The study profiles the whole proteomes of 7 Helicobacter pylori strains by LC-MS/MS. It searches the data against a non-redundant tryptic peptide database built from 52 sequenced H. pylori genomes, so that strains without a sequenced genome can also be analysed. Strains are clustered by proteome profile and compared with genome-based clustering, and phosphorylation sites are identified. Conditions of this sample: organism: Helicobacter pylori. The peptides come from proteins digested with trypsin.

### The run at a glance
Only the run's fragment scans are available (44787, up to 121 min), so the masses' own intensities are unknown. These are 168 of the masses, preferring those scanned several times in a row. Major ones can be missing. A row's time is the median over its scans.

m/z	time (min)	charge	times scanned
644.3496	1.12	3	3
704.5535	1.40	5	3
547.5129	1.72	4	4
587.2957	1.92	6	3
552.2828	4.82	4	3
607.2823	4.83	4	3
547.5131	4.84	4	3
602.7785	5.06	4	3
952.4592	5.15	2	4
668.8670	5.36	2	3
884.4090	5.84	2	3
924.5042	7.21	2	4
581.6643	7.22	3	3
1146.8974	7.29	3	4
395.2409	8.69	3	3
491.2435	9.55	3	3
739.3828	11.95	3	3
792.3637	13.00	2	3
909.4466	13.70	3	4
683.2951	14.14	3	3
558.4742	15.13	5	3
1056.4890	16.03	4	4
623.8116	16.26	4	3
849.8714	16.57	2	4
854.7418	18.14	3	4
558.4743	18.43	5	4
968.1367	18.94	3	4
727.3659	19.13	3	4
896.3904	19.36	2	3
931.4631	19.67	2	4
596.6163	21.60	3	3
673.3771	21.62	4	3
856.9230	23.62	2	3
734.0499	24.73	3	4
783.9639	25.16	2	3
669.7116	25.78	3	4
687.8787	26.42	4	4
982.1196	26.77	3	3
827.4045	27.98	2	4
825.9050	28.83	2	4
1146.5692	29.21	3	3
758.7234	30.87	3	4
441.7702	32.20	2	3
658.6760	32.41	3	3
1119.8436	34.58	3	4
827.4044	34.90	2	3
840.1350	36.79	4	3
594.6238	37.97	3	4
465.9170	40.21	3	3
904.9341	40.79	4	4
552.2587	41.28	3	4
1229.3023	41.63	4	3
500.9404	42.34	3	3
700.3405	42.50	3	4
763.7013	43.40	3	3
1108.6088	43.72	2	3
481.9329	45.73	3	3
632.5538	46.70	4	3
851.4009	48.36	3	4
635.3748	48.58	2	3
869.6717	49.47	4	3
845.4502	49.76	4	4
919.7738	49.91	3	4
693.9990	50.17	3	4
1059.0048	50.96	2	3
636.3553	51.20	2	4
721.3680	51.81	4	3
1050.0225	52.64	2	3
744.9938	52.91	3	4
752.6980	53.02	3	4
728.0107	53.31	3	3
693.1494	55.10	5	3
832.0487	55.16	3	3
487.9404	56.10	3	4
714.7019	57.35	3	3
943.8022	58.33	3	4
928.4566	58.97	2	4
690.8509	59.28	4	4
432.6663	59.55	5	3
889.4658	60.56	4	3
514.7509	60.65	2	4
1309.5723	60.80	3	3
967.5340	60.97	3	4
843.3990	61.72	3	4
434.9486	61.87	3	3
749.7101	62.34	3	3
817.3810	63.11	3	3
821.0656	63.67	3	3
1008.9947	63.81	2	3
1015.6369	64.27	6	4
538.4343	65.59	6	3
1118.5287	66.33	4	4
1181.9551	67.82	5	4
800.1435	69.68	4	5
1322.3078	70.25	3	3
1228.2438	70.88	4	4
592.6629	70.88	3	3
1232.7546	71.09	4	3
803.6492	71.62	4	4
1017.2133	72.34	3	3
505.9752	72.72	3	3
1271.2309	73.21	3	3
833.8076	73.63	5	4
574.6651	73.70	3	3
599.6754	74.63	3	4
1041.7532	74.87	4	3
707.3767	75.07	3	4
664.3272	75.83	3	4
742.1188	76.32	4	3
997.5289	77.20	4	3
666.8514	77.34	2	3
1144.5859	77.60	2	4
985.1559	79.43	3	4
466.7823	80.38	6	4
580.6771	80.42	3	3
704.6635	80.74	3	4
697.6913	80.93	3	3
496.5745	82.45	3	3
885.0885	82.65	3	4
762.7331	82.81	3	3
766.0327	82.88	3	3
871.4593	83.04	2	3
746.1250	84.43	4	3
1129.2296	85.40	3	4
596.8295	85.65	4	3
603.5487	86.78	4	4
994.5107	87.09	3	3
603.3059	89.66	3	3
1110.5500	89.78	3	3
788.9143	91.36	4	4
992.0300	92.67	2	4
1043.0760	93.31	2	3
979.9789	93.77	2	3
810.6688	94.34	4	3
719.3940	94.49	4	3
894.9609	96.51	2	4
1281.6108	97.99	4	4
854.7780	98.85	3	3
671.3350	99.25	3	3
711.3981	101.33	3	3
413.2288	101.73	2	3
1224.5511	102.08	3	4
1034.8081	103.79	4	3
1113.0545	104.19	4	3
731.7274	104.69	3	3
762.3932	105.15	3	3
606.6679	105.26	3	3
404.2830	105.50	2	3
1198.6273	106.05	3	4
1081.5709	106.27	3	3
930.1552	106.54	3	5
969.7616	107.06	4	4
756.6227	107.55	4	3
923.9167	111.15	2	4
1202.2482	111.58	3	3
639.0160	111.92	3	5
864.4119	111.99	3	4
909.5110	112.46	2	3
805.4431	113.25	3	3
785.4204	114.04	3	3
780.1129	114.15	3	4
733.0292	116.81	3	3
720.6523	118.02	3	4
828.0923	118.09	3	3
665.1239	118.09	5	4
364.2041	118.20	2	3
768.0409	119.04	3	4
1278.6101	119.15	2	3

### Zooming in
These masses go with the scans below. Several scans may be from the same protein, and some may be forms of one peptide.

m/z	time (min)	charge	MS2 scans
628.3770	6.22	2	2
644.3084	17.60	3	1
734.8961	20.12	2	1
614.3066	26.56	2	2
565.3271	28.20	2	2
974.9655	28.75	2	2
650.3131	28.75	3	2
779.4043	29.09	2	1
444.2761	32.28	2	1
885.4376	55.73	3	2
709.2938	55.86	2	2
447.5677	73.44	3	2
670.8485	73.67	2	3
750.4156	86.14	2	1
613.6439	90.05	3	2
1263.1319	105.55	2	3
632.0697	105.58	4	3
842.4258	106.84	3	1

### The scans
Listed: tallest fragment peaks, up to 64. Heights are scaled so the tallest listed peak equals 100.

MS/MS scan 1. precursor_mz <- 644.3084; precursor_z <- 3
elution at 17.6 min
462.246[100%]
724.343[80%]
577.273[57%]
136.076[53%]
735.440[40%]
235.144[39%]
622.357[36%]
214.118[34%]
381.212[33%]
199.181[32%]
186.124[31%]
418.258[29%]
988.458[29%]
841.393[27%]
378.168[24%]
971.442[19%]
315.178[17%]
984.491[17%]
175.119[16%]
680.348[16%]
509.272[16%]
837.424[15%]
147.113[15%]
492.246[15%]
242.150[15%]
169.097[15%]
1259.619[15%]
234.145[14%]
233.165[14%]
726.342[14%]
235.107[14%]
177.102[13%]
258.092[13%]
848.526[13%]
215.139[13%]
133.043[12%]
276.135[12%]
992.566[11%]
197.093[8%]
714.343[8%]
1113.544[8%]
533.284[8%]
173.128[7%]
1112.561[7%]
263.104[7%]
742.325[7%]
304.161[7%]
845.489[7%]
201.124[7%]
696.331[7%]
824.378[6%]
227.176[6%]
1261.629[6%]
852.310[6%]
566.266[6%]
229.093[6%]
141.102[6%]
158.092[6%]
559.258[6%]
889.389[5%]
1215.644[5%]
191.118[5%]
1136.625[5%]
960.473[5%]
Peak annotations: 136.076 is imm Y; 735.440 is y6+; 235.144 is a2+; 622.357 is y5+; 381.212 is y3+; 378.168 is b3+; 509.272 is y4+; 147.113 is y1+; 492.246 is y4-NH3+; 234.145 is y2+; 848.526 is y7+; 133.043 is imm C(cam); 992.566 is y9+; 852.310 is b7+; 1136.625 is y11+
Top candidate: VYDPC[+57.0215]C[+57.0215]GSGSLLLQFSK
Est. probability: 0.99
Alternatives: none

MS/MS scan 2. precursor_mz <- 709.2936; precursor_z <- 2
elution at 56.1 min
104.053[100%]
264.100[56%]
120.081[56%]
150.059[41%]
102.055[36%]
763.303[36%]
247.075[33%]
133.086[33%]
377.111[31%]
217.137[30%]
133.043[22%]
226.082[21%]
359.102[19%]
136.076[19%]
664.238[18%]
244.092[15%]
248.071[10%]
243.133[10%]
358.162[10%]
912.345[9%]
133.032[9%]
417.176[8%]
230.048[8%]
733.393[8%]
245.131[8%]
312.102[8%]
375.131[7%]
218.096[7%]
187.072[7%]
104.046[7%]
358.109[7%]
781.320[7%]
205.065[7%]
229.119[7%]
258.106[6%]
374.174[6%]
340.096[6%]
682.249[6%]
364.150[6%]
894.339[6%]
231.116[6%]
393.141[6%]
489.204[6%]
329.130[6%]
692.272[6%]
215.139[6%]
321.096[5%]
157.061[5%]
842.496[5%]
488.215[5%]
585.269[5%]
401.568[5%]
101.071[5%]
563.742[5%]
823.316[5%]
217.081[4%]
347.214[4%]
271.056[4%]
Peak annotations: 104.053 is imm M; 264.100 is y2+; 120.081 is imm F; 150.059 is y1+; 102.055 is imm E; 763.303 is b7-H2O+; 247.075 is y2-NH3+; 377.111 is b3+; 217.137 is internal MI-CO; 133.043 is a1+; 226.082 is internal EN-H2O; 359.102 is b3-H2O+; 664.238 is b6-H2O+; 244.092 is internal EN; 248.071 is b2+; 243.133 is internal IE; 912.345 is b8+; 245.131 is internal MI; 375.131 is y3-H2O+; 781.320 is b7+; 374.174 is internal MIE; 682.249 is b6+; 364.150 is internal SEF; 894.339 is b8-H2O+; 231.116 is internal VM; 393.141 is y3+; 489.204 is y4-NH3+; 215.139 is internal IE-CO; 488.215 is y4-H2O+; 217.081 is internal SE
Top candidate: C[+57.0215]SEFASVMIENM
Est. probability: 0.99
Alternatives: none

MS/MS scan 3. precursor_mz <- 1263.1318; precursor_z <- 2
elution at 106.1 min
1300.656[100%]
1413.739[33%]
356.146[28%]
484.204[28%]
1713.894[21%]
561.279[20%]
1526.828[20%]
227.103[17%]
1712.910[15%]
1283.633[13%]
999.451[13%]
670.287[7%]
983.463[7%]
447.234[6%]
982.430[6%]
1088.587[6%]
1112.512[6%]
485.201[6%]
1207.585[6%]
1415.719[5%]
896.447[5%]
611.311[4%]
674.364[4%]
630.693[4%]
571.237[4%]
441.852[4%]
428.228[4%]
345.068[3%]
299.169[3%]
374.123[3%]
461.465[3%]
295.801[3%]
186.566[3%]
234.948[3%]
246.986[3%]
Peak annotations: 1300.656 is y11+; 1413.739 is y12+; 356.146 is internal PEE; 484.204 is internal PEEQ; 561.279 is y4+; 1526.828 is y13+; 227.103 is internal PE; 1712.910 is y14+; 1283.633 is y11-NH3+; 999.451 is b8+; 670.287 is internal PEEQW; 447.234 is y3+; 982.430 is b8-NH3+; 1088.587 is y9+; 1112.512 is b9+; 1207.585 is b10-H2O+; 674.364 is y5+; 428.228 is internal QWL
Top candidate: ELSPEEQWLLPDTIEAINHYK
Est. probability: 0.90
Alternatives: none

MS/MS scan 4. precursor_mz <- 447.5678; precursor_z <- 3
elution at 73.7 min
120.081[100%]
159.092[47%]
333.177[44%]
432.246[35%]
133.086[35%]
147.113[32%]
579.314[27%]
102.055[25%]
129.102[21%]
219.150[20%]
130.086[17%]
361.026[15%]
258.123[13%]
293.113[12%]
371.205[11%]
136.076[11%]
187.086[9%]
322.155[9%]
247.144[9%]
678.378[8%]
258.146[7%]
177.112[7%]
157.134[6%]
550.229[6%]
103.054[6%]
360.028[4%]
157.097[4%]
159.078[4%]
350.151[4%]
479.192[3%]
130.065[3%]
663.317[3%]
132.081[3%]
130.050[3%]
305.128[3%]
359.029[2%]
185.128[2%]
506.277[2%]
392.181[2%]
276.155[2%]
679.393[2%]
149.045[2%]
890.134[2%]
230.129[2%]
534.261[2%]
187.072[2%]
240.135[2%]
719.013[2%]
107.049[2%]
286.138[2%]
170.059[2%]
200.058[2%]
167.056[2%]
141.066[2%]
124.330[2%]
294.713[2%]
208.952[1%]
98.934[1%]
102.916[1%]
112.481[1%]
Peak annotations: 120.081 is imm F; 159.092 is imm W; 333.177 is y3+; 432.246 is y4+; 147.113 is y1+; 579.314 is y5+; 102.055 is imm E; 129.102 is y1-H2O+; 219.150 is internal VF-CO; 130.086 is y1-NH3+; 258.123 is internal AW; 293.113 is internal YE; 371.205 is b3+; 136.076 is imm Y; 322.155 is internal WY-CO; 247.144 is internal VF; 678.378 is y6+; 258.146 is y2-H2O+; 157.134 is a2+; 550.229 is internal AWYE; 157.097 is internal VG; 159.078 is internal GE-CO; 350.151 is internal WY; 479.192 is internal WYE; 663.317 is b5+; 185.128 is b2+; 392.181 is internal YEV; 276.155 is y2+; 230.129 is internal AW-CO; 187.072 is internal GE; 286.138 is internal VGE
Top candidate: IAWYEVFVGEK
Est. probability: 0.99
Alternatives: none

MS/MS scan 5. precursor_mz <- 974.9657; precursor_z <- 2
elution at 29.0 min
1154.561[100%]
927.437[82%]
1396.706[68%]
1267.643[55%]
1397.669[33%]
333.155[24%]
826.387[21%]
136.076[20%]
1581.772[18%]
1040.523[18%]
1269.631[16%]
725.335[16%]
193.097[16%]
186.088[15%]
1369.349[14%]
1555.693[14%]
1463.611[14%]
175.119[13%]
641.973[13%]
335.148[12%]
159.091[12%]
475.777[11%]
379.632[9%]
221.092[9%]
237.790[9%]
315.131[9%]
Peak annotations: 1154.561 is y9+; 927.437 is y7+; 1396.706 is y11+; 1267.643 is y10+; 333.155 is internal FGQ; 826.387 is y6+; 136.076 is imm Y; 1581.772 is y13+; 1040.523 is y8+; 725.335 is y5+; 193.097 is a2+; 186.088 is internal GQ; 175.119 is y1+; 335.148 is y2+; 221.092 is b2+; 315.131 is internal GQE
Top candidate: GYFGQEINLTTYNLC[+57.0215]R
Est. probability: 0.99
Alternatives: none

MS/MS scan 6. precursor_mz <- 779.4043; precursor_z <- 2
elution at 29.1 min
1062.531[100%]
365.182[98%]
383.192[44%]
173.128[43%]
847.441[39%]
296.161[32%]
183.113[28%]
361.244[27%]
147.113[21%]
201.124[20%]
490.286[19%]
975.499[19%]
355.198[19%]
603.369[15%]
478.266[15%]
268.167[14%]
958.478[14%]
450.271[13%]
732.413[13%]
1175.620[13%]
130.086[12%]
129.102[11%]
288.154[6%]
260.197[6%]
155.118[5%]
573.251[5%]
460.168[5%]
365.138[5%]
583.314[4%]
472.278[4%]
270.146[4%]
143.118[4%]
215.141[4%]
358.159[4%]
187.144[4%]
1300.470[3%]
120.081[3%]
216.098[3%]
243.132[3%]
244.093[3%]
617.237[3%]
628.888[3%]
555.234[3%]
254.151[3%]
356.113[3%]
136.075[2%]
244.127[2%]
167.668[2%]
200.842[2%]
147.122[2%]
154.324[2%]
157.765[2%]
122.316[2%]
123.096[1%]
Peak annotations: 1062.531 is y9+; 365.182 is b4-H2O+; 383.192 is b4+; 173.128 is internal LS-CO; 847.441 is y7+; 296.161 is b3+; 183.113 is internal LS-H2O; 361.244 is y3+; 147.113 is y1+; 201.124 is internal LS; 490.286 is y4+; 975.499 is y8+; 355.198 is a4+; 603.369 is y5+; 478.266 is b5-H2O+; 268.167 is a3+; 958.478 is y8-NH3+; 732.413 is y6+; 1175.620 is y10+; 130.086 is y1-NH3+; 129.102 is y1-H2O+; 288.154 is internal SLS; 260.197 is y2+; 460.168 is internal SQDE; 583.314 is b6+; 472.278 is y4-H2O+; 270.146 is internal SLS-H2O; 215.141 is internal TL; 358.159 is internal DEL; 187.144 is internal TL-CO; 216.098 is internal SQ; 243.132 is internal EL; 244.093 is internal QD
Top candidate: [-17.0265]-QALSLSQDELETLK
Est. probability: 0.99
Alternatives: none

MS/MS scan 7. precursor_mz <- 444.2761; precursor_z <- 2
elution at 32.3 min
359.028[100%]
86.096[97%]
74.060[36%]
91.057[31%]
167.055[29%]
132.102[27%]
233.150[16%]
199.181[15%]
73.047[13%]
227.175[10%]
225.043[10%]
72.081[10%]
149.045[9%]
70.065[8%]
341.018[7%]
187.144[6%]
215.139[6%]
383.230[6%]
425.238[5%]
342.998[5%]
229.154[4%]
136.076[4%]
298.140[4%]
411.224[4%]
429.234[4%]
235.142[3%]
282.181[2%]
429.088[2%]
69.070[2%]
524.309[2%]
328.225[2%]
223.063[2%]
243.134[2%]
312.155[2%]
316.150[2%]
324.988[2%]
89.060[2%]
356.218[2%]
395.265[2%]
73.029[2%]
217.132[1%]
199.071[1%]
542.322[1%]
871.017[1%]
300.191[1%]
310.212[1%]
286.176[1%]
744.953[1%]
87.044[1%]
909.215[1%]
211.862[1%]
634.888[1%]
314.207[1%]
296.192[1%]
Peak annotations: 86.096 is imm L/I; 74.060 is imm T; 132.102 is y1+; 233.150 is y2+; 199.181 is a2+; 227.175 is b2+; 72.081 is imm V; 215.139 is y2-H2O+; 425.238 is b4-H2O+; 298.140 is internal ESV-H2O; 429.234 is internal IESV; 282.181 is internal SVL-H2O; 524.309 is b5-H2O+; 328.225 is a3+; 316.150 is internal ESV; 356.218 is b3+; 542.322 is b5+; 300.191 is internal SVL; 314.207 is internal VLT
Top candidate: IIESVLTL
Est. probability: 0.98
Alternatives: none

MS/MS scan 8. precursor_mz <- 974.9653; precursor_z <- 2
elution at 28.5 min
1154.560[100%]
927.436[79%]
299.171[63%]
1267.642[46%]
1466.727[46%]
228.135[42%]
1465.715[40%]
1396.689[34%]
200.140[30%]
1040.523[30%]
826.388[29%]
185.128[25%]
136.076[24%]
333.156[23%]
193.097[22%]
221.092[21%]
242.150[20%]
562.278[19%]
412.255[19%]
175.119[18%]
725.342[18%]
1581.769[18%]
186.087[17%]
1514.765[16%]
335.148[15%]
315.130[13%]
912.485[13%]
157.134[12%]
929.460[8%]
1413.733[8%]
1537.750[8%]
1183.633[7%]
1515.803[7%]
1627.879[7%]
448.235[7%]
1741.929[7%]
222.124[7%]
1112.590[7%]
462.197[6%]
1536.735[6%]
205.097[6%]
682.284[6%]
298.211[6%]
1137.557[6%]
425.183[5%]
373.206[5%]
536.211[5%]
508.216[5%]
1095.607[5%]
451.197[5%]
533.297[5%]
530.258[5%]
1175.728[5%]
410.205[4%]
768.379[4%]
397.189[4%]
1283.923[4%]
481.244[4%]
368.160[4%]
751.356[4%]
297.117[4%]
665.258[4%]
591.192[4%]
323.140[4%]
The same precursor as scan 5. Recurring here: that scan's y5+, y6+, y7+, y8+, y9+, y10+, y11+ and y13+.
Peak annotations: 1154.560 is y9+; 927.436 is y7+; 1267.642 is y10+; 228.135 is internal IN; 1396.689 is y11+; 200.140 is internal IN-CO; 1040.523 is y8+; 826.388 is y6+; 136.076 is imm Y; 333.156 is internal FGQ; 193.097 is a2+; 221.092 is b2+; 562.278 is y4+; 175.119 is y1+; 725.342 is y5+; 1581.769 is y13+; 186.087 is internal GQ; 335.148 is y2+; 315.130 is internal GQE; 448.235 is y3+; 462.197 is internal FGQE; 205.097 is internal FG; 682.284 is b6+; 425.183 is b4+; 536.211 is b5-NH3+; 397.189 is a4+; 368.160 is b3+; 297.117 is internal GQE-H2O; 665.258 is b6-NH3+
Top candidate: GYFGQEINLTTYNLC[+57.0215]R
Est. probability: 0.99
Alternatives: none

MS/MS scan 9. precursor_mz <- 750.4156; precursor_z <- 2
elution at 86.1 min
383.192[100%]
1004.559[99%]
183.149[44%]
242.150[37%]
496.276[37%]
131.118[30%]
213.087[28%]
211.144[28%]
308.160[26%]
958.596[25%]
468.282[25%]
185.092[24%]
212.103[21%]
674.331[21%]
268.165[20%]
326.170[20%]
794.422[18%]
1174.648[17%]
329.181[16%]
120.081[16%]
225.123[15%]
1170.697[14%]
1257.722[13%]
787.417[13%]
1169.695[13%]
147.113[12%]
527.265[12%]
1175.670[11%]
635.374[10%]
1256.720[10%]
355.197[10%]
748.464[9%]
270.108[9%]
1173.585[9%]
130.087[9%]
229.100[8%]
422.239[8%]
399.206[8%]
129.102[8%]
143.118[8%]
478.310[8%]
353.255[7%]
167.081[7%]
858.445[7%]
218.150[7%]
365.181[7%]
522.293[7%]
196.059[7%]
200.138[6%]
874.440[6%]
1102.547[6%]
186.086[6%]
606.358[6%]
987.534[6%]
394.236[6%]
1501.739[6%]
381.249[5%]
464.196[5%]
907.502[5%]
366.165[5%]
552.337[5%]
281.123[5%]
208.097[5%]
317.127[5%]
Peak annotations: 383.192 is b4+; 1004.559 is y9+; 183.149 is internal PL-CO; 496.276 is b5+; 213.087 is b2+; 211.144 is internal PL; 308.160 is b3-H2O+; 468.282 is a5+; 185.092 is a2+; 674.331 is internal PIGMQF; 268.165 is internal PLG; 326.170 is b3+; 794.422 is y7+; 120.081 is imm F; 147.113 is y1+; 527.265 is internal PIGMQ; 355.197 is a4+; 130.087 is y1-NH3+; 399.206 is internal PIGM; 129.102 is y1-H2O+; 218.150 is y2+; 365.181 is b4-H2O+; 200.138 is y2-H2O+; 606.358 is y5+; 987.534 is y9-NH3+; 381.249 is internal PLGL; 464.196 is internal GMQF; 907.502 is y8+; 317.127 is internal GMQ
Top candidate: DPLGLPIGMQFIAK
Est. probability: 0.99
Alternatives: none
Likely co-fragmented peptide: LQSPNPIILDFIK/2 at m/z 749.44, with 242.150 is b2+; 329.181 is b3+; 522.293 is y4+; 635.374 is y5+; 748.464 is y6+; 958.596 is y8+; 1169.695 is y10+; 1256.720 is y11+

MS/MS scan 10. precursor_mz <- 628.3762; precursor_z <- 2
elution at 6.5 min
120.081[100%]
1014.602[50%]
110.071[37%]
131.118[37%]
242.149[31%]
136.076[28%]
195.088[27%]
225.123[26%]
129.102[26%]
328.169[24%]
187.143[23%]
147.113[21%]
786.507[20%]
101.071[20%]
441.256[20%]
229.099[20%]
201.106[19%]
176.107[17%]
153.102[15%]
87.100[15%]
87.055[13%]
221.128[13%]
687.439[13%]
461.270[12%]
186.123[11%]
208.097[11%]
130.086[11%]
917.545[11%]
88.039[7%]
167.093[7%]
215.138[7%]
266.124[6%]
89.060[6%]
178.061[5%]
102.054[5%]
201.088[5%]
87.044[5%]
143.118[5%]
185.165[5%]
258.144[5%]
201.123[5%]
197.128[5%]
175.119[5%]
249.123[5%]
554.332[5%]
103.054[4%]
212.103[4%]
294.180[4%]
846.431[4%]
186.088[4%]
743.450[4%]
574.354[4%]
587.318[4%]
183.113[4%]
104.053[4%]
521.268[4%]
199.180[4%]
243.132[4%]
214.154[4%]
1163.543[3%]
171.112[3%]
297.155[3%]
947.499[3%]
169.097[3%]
Peak annotations: 1014.602 is y9+; 242.149 is b2+; 225.123 is b2-NH3+; 129.102 is y1-H2O+; 328.169 is internal PMV; 147.113 is y1+; 786.507 is y7+; 101.071 is imm Q; 87.055 is imm N; 687.439 is y6+; 461.270 is y4+; 130.086 is y1-NH3+; 917.545 is y8+; 554.332 is internal PMVLI; 574.354 is y5+; 104.053 is imm M; 214.154 is a2+
Top candidate: IQPMVLINSIK
Est. probability: 0.99
Alternatives: none

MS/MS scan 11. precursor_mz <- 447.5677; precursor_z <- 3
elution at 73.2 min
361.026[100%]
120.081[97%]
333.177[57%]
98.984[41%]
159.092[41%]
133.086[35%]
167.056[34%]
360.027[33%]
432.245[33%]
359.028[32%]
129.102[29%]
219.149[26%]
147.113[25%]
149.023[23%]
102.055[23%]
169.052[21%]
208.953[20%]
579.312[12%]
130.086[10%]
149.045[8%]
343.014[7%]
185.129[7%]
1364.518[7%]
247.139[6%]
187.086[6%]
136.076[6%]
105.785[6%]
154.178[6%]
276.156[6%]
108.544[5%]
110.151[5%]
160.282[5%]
The same precursor as scan 4. The peaks in common include that scan's b2+, y1+, y2+, y3+, y4+ and y5+.
Peak annotations: 120.081 is imm F; 333.177 is y3+; 159.092 is imm W; 432.245 is y4+; 129.102 is y1-H2O+; 147.113 is y1+; 102.055 is imm E; 579.312 is y5+; 130.086 is y1-NH3+; 185.129 is b2+; 136.076 is imm Y; 276.156 is y2+
Top candidate: IAWYEVFVGEK
Est. probability: 0.99
Alternatives: none

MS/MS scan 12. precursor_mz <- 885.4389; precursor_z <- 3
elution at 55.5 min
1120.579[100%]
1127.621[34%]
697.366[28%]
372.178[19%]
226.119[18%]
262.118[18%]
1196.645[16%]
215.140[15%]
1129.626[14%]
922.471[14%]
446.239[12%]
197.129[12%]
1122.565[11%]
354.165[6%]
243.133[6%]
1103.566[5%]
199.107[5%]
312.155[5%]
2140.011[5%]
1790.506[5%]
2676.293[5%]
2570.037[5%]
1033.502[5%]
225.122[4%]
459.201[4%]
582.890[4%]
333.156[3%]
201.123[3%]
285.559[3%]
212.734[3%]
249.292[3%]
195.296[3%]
Peak annotations: no ion series assigned
Top candidate: no peptide assigned

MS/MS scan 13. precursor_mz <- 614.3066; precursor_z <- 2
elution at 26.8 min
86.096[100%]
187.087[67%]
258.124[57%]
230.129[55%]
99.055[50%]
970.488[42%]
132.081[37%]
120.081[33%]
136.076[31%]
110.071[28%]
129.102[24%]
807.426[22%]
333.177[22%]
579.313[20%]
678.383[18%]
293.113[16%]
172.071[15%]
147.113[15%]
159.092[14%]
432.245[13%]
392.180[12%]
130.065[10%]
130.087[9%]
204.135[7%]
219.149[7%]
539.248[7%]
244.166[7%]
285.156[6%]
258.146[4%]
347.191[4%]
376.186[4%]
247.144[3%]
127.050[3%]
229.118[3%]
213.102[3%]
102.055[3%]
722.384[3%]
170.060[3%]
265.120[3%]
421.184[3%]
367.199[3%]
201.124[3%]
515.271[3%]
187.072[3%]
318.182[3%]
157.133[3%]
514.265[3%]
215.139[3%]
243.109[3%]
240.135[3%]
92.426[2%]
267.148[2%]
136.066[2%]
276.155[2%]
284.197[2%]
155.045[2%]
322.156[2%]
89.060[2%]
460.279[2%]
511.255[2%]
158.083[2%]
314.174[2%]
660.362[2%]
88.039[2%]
Against scan 11, this peptide measures about 113.08 Da lighter. Shared peaks include that scan's y1+, y2+, y3+, y4+ and y5+.
Peak annotations: 258.124 is b2+; 230.129 is a2+; 970.488 is y8+; 120.081 is imm F; 136.076 is imm Y; 129.102 is y1-H2O+; 807.426 is y7+; 333.177 is y3+; 579.313 is y5+; 678.383 is y6+; 293.113 is internal YE; 147.113 is y1+; 159.092 is imm W; 432.245 is y4+; 392.180 is internal YEV; 130.087 is y1-NH3+; 219.149 is internal VF-CO; 539.248 is internal YEVF; 258.146 is y2-H2O+; 376.186 is internal EVF; 247.144 is internal VF; 229.118 is internal EV; 102.055 is imm E; 265.120 is internal YE-CO; 421.184 is b3+; 201.124 is internal EV-CO; 187.072 is internal GE; 276.155 is y2+
Top candidate: AWYEVFVGEK
Est. probability: 0.99
Alternatives: none

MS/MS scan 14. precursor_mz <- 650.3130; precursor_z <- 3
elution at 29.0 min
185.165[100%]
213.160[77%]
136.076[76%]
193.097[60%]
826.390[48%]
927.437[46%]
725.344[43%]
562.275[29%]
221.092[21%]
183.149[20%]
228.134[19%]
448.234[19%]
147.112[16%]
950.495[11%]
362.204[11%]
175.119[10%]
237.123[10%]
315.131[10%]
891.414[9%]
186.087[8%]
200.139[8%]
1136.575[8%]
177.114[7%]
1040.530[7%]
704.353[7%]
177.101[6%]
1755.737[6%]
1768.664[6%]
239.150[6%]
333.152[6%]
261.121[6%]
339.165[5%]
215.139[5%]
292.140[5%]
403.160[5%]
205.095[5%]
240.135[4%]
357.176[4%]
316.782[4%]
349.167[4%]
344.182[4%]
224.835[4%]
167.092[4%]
The same neutral mass as scan 5, in a different charge state and at about the same time. The peaks in common include that scan's b2+, y1+, y5+, y6+, y7+ and y8+.
Peak annotations: 136.076 is imm Y; 193.097 is a2+; 826.390 is y6+; 927.437 is y7+; 725.344 is y5+; 562.275 is y4+; 221.092 is b2+; 228.134 is internal IN; 448.234 is y3+; 175.119 is y1+; 315.131 is internal GQE; 891.414 is b8-H2O+; 186.087 is internal GQ; 200.139 is internal IN-CO; 1040.530 is y8+; 177.101 is internal FG-CO; 339.165 is internal EIN-H2O; 215.139 is internal LT; 205.095 is internal FG; 357.176 is internal EIN
Top candidate: GYFGQEINLTTYNLC[+57.0215]R
Est. probability: 0.99
Alternatives: none

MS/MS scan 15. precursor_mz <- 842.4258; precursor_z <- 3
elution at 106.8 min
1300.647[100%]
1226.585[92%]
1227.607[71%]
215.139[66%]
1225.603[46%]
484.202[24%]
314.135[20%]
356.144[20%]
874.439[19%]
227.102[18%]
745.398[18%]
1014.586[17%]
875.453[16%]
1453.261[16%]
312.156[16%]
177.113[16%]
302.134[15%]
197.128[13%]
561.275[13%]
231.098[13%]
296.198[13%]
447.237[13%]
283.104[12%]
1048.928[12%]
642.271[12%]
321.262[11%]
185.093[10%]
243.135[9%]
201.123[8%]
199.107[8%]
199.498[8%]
Same neutral mass as scan 3, at another charge. Recurring here: scan 3's y3+, y4+ and y11+.
Peak annotations: 1300.647 is y11+; 215.139 is a2+; 1225.603 is b10+; 484.202 is internal PEEQ; 314.135 is internal SPE; 356.144 is internal PEE; 874.439 is y7+; 227.102 is internal PE; 745.398 is y6+; 312.156 is b3-H2O+; 561.275 is y4+; 447.237 is y3+; 185.093 is internal SP; 243.135 is b2+; 201.123 is internal LS; 199.107 is internal PE-CO
Top candidate: ELSPEEQWLLPDTIEAINHYK
Est. probability: 0.90
Alternatives: none

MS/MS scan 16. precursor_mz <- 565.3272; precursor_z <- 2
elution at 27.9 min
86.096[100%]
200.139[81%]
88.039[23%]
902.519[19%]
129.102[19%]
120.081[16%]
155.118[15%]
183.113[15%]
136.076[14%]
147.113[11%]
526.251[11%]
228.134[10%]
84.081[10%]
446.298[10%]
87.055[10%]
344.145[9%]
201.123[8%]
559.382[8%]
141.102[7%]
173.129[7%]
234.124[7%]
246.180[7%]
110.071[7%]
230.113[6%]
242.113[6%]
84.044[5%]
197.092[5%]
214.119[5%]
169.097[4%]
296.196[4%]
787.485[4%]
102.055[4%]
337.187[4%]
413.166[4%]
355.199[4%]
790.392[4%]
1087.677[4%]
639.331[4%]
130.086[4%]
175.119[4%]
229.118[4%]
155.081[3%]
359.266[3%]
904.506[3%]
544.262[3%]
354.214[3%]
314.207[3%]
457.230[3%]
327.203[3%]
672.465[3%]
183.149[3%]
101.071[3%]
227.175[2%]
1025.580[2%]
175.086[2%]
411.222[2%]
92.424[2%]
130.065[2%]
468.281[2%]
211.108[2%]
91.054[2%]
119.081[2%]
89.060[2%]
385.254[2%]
Peak annotations: 86.096 is imm L/I; 200.139 is a2+; 88.039 is imm D; 902.519 is y8+; 129.102 is y1-H2O+; 183.113 is internal IS-H2O; 147.113 is y1+; 228.134 is b2+; 84.081 is imm K-NH3; 446.298 is y4+; 87.055 is a1+; 344.145 is internal IDD; 201.123 is internal IS; 559.382 is y5+; 173.129 is internal IS-CO; 246.180 is y2+; 296.196 is internal IIS-H2O; 787.485 is y7+; 130.086 is y1-NH3+; 229.118 is internal ID; 359.266 is y3+; 314.207 is internal IIS; 457.230 is internal IDDI; 672.465 is y6+; 227.175 is internal II; 211.108 is b2-NH3+
Top candidate: NIDDIISIVK
Est. probability: 0.99
Alternatives: none

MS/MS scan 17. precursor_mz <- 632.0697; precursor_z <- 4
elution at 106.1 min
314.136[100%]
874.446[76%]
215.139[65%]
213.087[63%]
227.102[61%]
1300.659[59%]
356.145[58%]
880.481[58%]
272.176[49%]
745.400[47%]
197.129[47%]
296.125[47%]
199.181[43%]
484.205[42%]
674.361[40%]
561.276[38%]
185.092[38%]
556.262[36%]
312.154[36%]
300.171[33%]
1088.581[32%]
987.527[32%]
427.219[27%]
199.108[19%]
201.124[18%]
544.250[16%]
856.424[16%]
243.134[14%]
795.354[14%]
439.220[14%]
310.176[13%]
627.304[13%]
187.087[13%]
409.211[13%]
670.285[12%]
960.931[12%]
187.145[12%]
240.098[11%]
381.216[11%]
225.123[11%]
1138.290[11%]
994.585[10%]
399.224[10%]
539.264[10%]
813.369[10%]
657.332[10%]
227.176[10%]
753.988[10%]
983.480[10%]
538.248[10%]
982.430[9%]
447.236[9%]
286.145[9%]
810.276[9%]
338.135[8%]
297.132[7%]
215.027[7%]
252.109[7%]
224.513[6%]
Same neutral mass as scan 3, at another charge and at about the same time. Shared peaks include scan 3's y3+, y4+, y5+, y9+ and y11+.
Peak annotations: 314.136 is internal SPE; 874.446 is y7+; 215.139 is a2+; 213.087 is internal PD; 227.102 is internal PE; 1300.659 is y11+; 356.145 is internal PEE; 272.176 is internal WL-CO; 745.400 is y6+; 296.125 is internal SPE-H2O; 199.181 is internal LL-CO; 484.205 is internal PEEQ; 674.361 is y5+; 561.276 is y4+; 185.092 is internal SP; 556.262 is b5+; 312.154 is b3-H2O+; 300.171 is internal WL; 1088.581 is y9+; 987.527 is y8+; 427.219 is b4+; 199.108 is internal PE-CO; 201.124 is internal LS; 544.250 is y4-NH3+; 856.424 is y7-H2O+; 243.134 is b2+; 795.354 is b7-H2O+; 310.176 is y2+; 409.211 is b4-H2O+; 670.285 is internal PEEQW; 225.123 is b2-H2O+; 399.224 is a4+; 813.369 is b7+; 657.332 is y16+++; 227.176 is internal LL; 538.248 is b5-H2O+; 982.430 is b8-NH3+; 447.236 is y3+; 338.135 is internal PEE-H2O; 252.109 is internal NH
Top candidate: ELSPEEQWLLPDTIEAINHYK
Est. probability: 0.99
Alternatives: none

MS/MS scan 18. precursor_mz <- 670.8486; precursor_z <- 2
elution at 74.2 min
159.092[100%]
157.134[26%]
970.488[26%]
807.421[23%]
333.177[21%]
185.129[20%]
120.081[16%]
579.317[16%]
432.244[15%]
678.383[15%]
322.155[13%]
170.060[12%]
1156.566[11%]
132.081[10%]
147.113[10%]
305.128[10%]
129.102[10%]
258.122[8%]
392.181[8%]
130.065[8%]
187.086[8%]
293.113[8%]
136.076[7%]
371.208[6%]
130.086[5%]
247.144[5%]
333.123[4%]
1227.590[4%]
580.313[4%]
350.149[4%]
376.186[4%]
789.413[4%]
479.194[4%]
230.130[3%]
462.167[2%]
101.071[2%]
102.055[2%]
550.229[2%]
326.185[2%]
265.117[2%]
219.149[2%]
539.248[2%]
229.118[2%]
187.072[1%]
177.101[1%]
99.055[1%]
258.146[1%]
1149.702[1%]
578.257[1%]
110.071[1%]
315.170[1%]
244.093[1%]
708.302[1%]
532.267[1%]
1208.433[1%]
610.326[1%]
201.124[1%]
The same neutral mass as scan 4, at another charge. Recurring here: that scan's b2+, b3+, y1+, y3+, y4+, y5+ and y6+.
Peak annotations: 159.092 is imm W; 157.134 is a2+; 970.488 is y8+; 807.421 is y7+; 333.177 is y3+; 185.129 is b2+; 120.081 is imm F; 579.317 is y5+; 432.244 is y4+; 678.383 is y6+; 322.155 is internal WY-CO; 1156.566 is y9+; 147.113 is y1+; 129.102 is y1-H2O+; 258.122 is internal AW; 392.181 is internal YEV; 293.113 is internal YE; 136.076 is imm Y; 371.208 is b3+; 130.086 is y1-NH3+; 247.144 is internal VF; 350.149 is internal WY; 376.186 is internal EVF; 789.413 is y7-H2O+; 479.194 is internal WYE; 230.130 is internal AW-CO; 102.055 is imm E; 550.229 is internal AWYE; 265.117 is internal YE-CO; 219.149 is internal VF-CO; 539.248 is internal YEVF; 229.118 is internal EV; 187.072 is internal GE; 258.146 is y2-H2O+; 578.257 is internal WYEV; 315.170 is y3-H2O+; 201.124 is internal EV-CO
Top candidate: IAWYEVFVGEK
Est. probability: 0.99
Alternatives: none

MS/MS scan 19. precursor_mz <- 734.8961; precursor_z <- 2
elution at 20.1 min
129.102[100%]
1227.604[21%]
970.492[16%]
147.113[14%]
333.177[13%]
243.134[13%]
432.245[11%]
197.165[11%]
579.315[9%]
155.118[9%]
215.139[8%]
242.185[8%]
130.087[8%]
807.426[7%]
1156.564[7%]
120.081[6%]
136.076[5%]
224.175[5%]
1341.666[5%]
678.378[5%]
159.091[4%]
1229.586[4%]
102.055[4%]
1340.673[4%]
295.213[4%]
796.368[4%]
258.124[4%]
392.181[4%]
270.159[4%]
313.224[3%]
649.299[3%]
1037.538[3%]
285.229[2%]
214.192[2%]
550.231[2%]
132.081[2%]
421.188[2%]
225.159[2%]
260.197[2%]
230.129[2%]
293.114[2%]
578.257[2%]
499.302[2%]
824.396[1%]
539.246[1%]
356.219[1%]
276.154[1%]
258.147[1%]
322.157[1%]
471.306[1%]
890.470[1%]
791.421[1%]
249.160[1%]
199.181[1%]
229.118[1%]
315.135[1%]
Relative to scan 18, this peptide measures about 128.10 Da heavier. Shared peaks include scan 18's y1+, y3+, y4+, y5+, y6+, y7+, y8+ and y9+. Moved by the same mass: that scan's b2+ to 313.224 (b3+ here), b3+ to 499.302 (b4+ here).
Peak annotations: 129.102 is y1-H2O+; 1227.604 is y10+; 970.492 is y8+; 147.113 is y1+; 333.177 is y3+; 432.245 is y4+; 579.315 is y5+; 242.185 is b2+; 130.087 is y1-NH3+; 807.426 is y7+; 1156.564 is y9+; 120.081 is imm F; 136.076 is imm Y; 224.175 is b2-H2O+; 1341.666 is y11+ M+1; 678.378 is y6+; 159.091 is imm W; 102.055 is imm E; 1340.673 is y11+; 295.213 is b3-H2O+; 258.124 is internal AW; 392.181 is internal YEV; 313.224 is b3+; 1037.538 is b8+; 285.229 is a3+; 214.192 is a2+; 550.231 is internal AWYE; 421.188 is internal AWY; 225.159 is b2-NH3+; 230.129 is internal AW-CO; 293.114 is internal YE; 578.257 is internal WYEV; 499.302 is b4+; 539.246 is internal YEVF; 276.154 is y2+; 258.147 is y2-H2O+; 471.306 is a4+; 890.470 is b7+; 791.421 is b6+; 229.118 is internal EV
Top candidate: KIAWYEVFVGEK
Est. probability: 0.99
Alternatives: none

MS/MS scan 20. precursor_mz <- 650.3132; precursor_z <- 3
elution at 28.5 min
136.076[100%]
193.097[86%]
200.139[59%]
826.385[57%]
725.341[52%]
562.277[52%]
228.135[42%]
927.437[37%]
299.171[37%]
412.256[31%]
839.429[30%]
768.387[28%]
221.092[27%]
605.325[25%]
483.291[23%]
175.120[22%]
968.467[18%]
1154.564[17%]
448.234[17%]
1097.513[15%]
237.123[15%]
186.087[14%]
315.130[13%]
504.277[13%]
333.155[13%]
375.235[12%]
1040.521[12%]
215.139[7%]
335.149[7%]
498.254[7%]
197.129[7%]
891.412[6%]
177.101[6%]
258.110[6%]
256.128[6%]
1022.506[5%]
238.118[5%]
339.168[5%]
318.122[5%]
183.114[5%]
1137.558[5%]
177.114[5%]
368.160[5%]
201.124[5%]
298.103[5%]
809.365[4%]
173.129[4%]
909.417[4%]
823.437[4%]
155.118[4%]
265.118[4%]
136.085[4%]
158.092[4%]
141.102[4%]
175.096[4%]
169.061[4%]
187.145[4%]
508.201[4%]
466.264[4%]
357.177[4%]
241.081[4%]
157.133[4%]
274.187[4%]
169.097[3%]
Same precursor as scan 14. Recurring here: scan 14's b2+, y1+, y3+, y4+, y5+, y6+, y7+ and y8+.
Peak annotations: 136.076 is imm Y; 193.097 is a2+; 200.139 is internal IN-CO; 826.385 is y6+; 725.341 is y5+; 562.277 is y4+; 228.135 is internal IN; 927.437 is y7+; 221.092 is b2+; 175.120 is y1+; 1154.564 is y9+; 448.234 is y3+; 237.123 is internal TY-CO; 186.087 is internal GQ; 315.130 is internal GQE; 333.155 is internal FGQ; 1040.521 is y8+; 215.139 is internal LT; 335.149 is y2+; 197.129 is internal LT-H2O; 891.412 is b8-H2O+; 258.110 is internal QE; 1022.506 is b9+; 339.168 is internal EIN-H2O; 318.122 is y2-NH3+; 368.160 is b3+; 809.365 is y6-NH3+; 909.417 is b8+; 265.118 is internal TY; 158.092 is y1-NH3+; 187.145 is internal LT-CO; 357.177 is internal EIN
Top candidate: GYFGQEINLTTYNLC[+57.0215]R
Est. probability: 0.99
Alternatives: none

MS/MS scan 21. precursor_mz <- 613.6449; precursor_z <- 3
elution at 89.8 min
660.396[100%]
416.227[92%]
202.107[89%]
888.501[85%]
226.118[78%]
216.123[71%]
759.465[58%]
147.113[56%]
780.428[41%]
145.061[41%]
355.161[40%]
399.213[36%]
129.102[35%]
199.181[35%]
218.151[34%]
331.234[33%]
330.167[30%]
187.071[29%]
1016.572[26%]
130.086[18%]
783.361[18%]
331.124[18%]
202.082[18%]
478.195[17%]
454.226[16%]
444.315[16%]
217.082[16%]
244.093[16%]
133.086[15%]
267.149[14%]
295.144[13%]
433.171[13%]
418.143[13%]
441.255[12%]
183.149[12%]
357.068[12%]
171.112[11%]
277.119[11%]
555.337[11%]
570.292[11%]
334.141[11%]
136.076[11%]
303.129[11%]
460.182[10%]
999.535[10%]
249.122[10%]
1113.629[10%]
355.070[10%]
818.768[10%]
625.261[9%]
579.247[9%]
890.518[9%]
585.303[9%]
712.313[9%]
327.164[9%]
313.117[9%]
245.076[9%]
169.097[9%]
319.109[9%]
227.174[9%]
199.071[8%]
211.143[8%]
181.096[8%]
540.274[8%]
Peak annotations: 660.396 is y6+; 888.501 is y8+; 759.465 is y7+; 147.113 is y1+; 145.061 is b2+; 355.161 is internal PQE; 129.102 is y1-H2O+; 218.151 is y2+; 331.234 is y3+; 330.167 is internal SEL; 1016.572 is y9+; 130.086 is y1-NH3+; 331.124 is b4+; 202.082 is b3+; 478.195 is b5+; 444.315 is y4+; 244.093 is internal GGE; 334.141 is internal GEF; 303.129 is a4+; 460.182 is b5-H2O+; 999.535 is y9-NH3+; 1113.629 is y10+; 625.261 is b6+; 327.164 is internal TPQ; 313.117 is b4-H2O+
Top candidate: SGGEFFTPQEVSELLAK
Est. probability: 0.99
Alternatives: none

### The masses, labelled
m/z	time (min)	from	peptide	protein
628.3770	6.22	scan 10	IQPMVLINSIK	1-acyl-sn-glycerol-3-phosphate acyltransferase (A0A238GWV6)
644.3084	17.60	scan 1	VYDPC[+57.0215]C[+57.0215]GSGSLLLQFSK	site-specific DNA-methyltransferase (adenine-specific) (A0A1Q9J9G4)
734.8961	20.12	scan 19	KIAWYEVFVGEK	icd
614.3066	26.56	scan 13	AWYEVFVGEK	icd
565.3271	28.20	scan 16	NIDDIISIVK	DUF262 domain-containing protein (A0A6F8ESV2)
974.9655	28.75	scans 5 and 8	GYFGQEINLTTYNLC[+57.0215]R	site-specific DNA-methyltransferase (adenine-specific) (A0A1Q9J9G4)
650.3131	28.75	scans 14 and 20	GYFGQEINLTTYNLC[+57.0215]R	site-specific DNA-methyltransferase (adenine-specific) (A0A1Q9J9G4)
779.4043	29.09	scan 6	[-17.0265]-QALSLSQDELETLK	gatA
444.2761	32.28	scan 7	IIESVLTL	DUF262 domain-containing protein (A0A6F8ESV2)
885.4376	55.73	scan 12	unlabelled	-
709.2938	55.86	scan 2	C[+57.0215]SEFASVMIENM	icd
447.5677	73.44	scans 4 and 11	IAWYEVFVGEK	icd
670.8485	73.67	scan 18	IAWYEVFVGEK	icd
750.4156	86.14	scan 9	DPLGLPIGMQFIAK	gatA
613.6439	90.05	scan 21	SGGEFFTPQEVSELLAK	site-specific DNA-methyltransferase (adenine-specific) (A0A1Q9J9G4)
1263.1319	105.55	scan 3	ELSPEEQWLLPDTIEAINHYK	icd
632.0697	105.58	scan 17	ELSPEEQWLLPDTIEAINHYK	icd
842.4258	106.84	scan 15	ELSPEEQWLLPDTIEAINHYK	icd

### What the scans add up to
- Scans 1, 5, 8, 14, 20 and 21: 3 peptides of site-specific DNA-methyltransferase (adenine-specific) (BIZ48_03595, A0A1Q9J9G4). These scans cover residues 211-227, 239-255 and 265-280 of its 531 residues.
- Scans 2, 3, 4, 11, 13, 15, 17, 18 and 19: 5 peptides of Isocitrate dehydrogenase [NADP] (icd, P56063). These scans cover residues 65-76, 86-106 and 414-425 of its 425 residues.
- Scans 6 and 9: 2 peptides of Glutamyl-tRNA(Gln) amidotransferase subunit A (gatA, P56114). These scans cover residues 6-19 and 417-430 of its 453 residues.
- Scans 7 and 16: 2 peptides of DUF262 domain-containing protein (A0A6F8ESV2). These scans cover residues 414-423 and 591-598 of its 598 residues.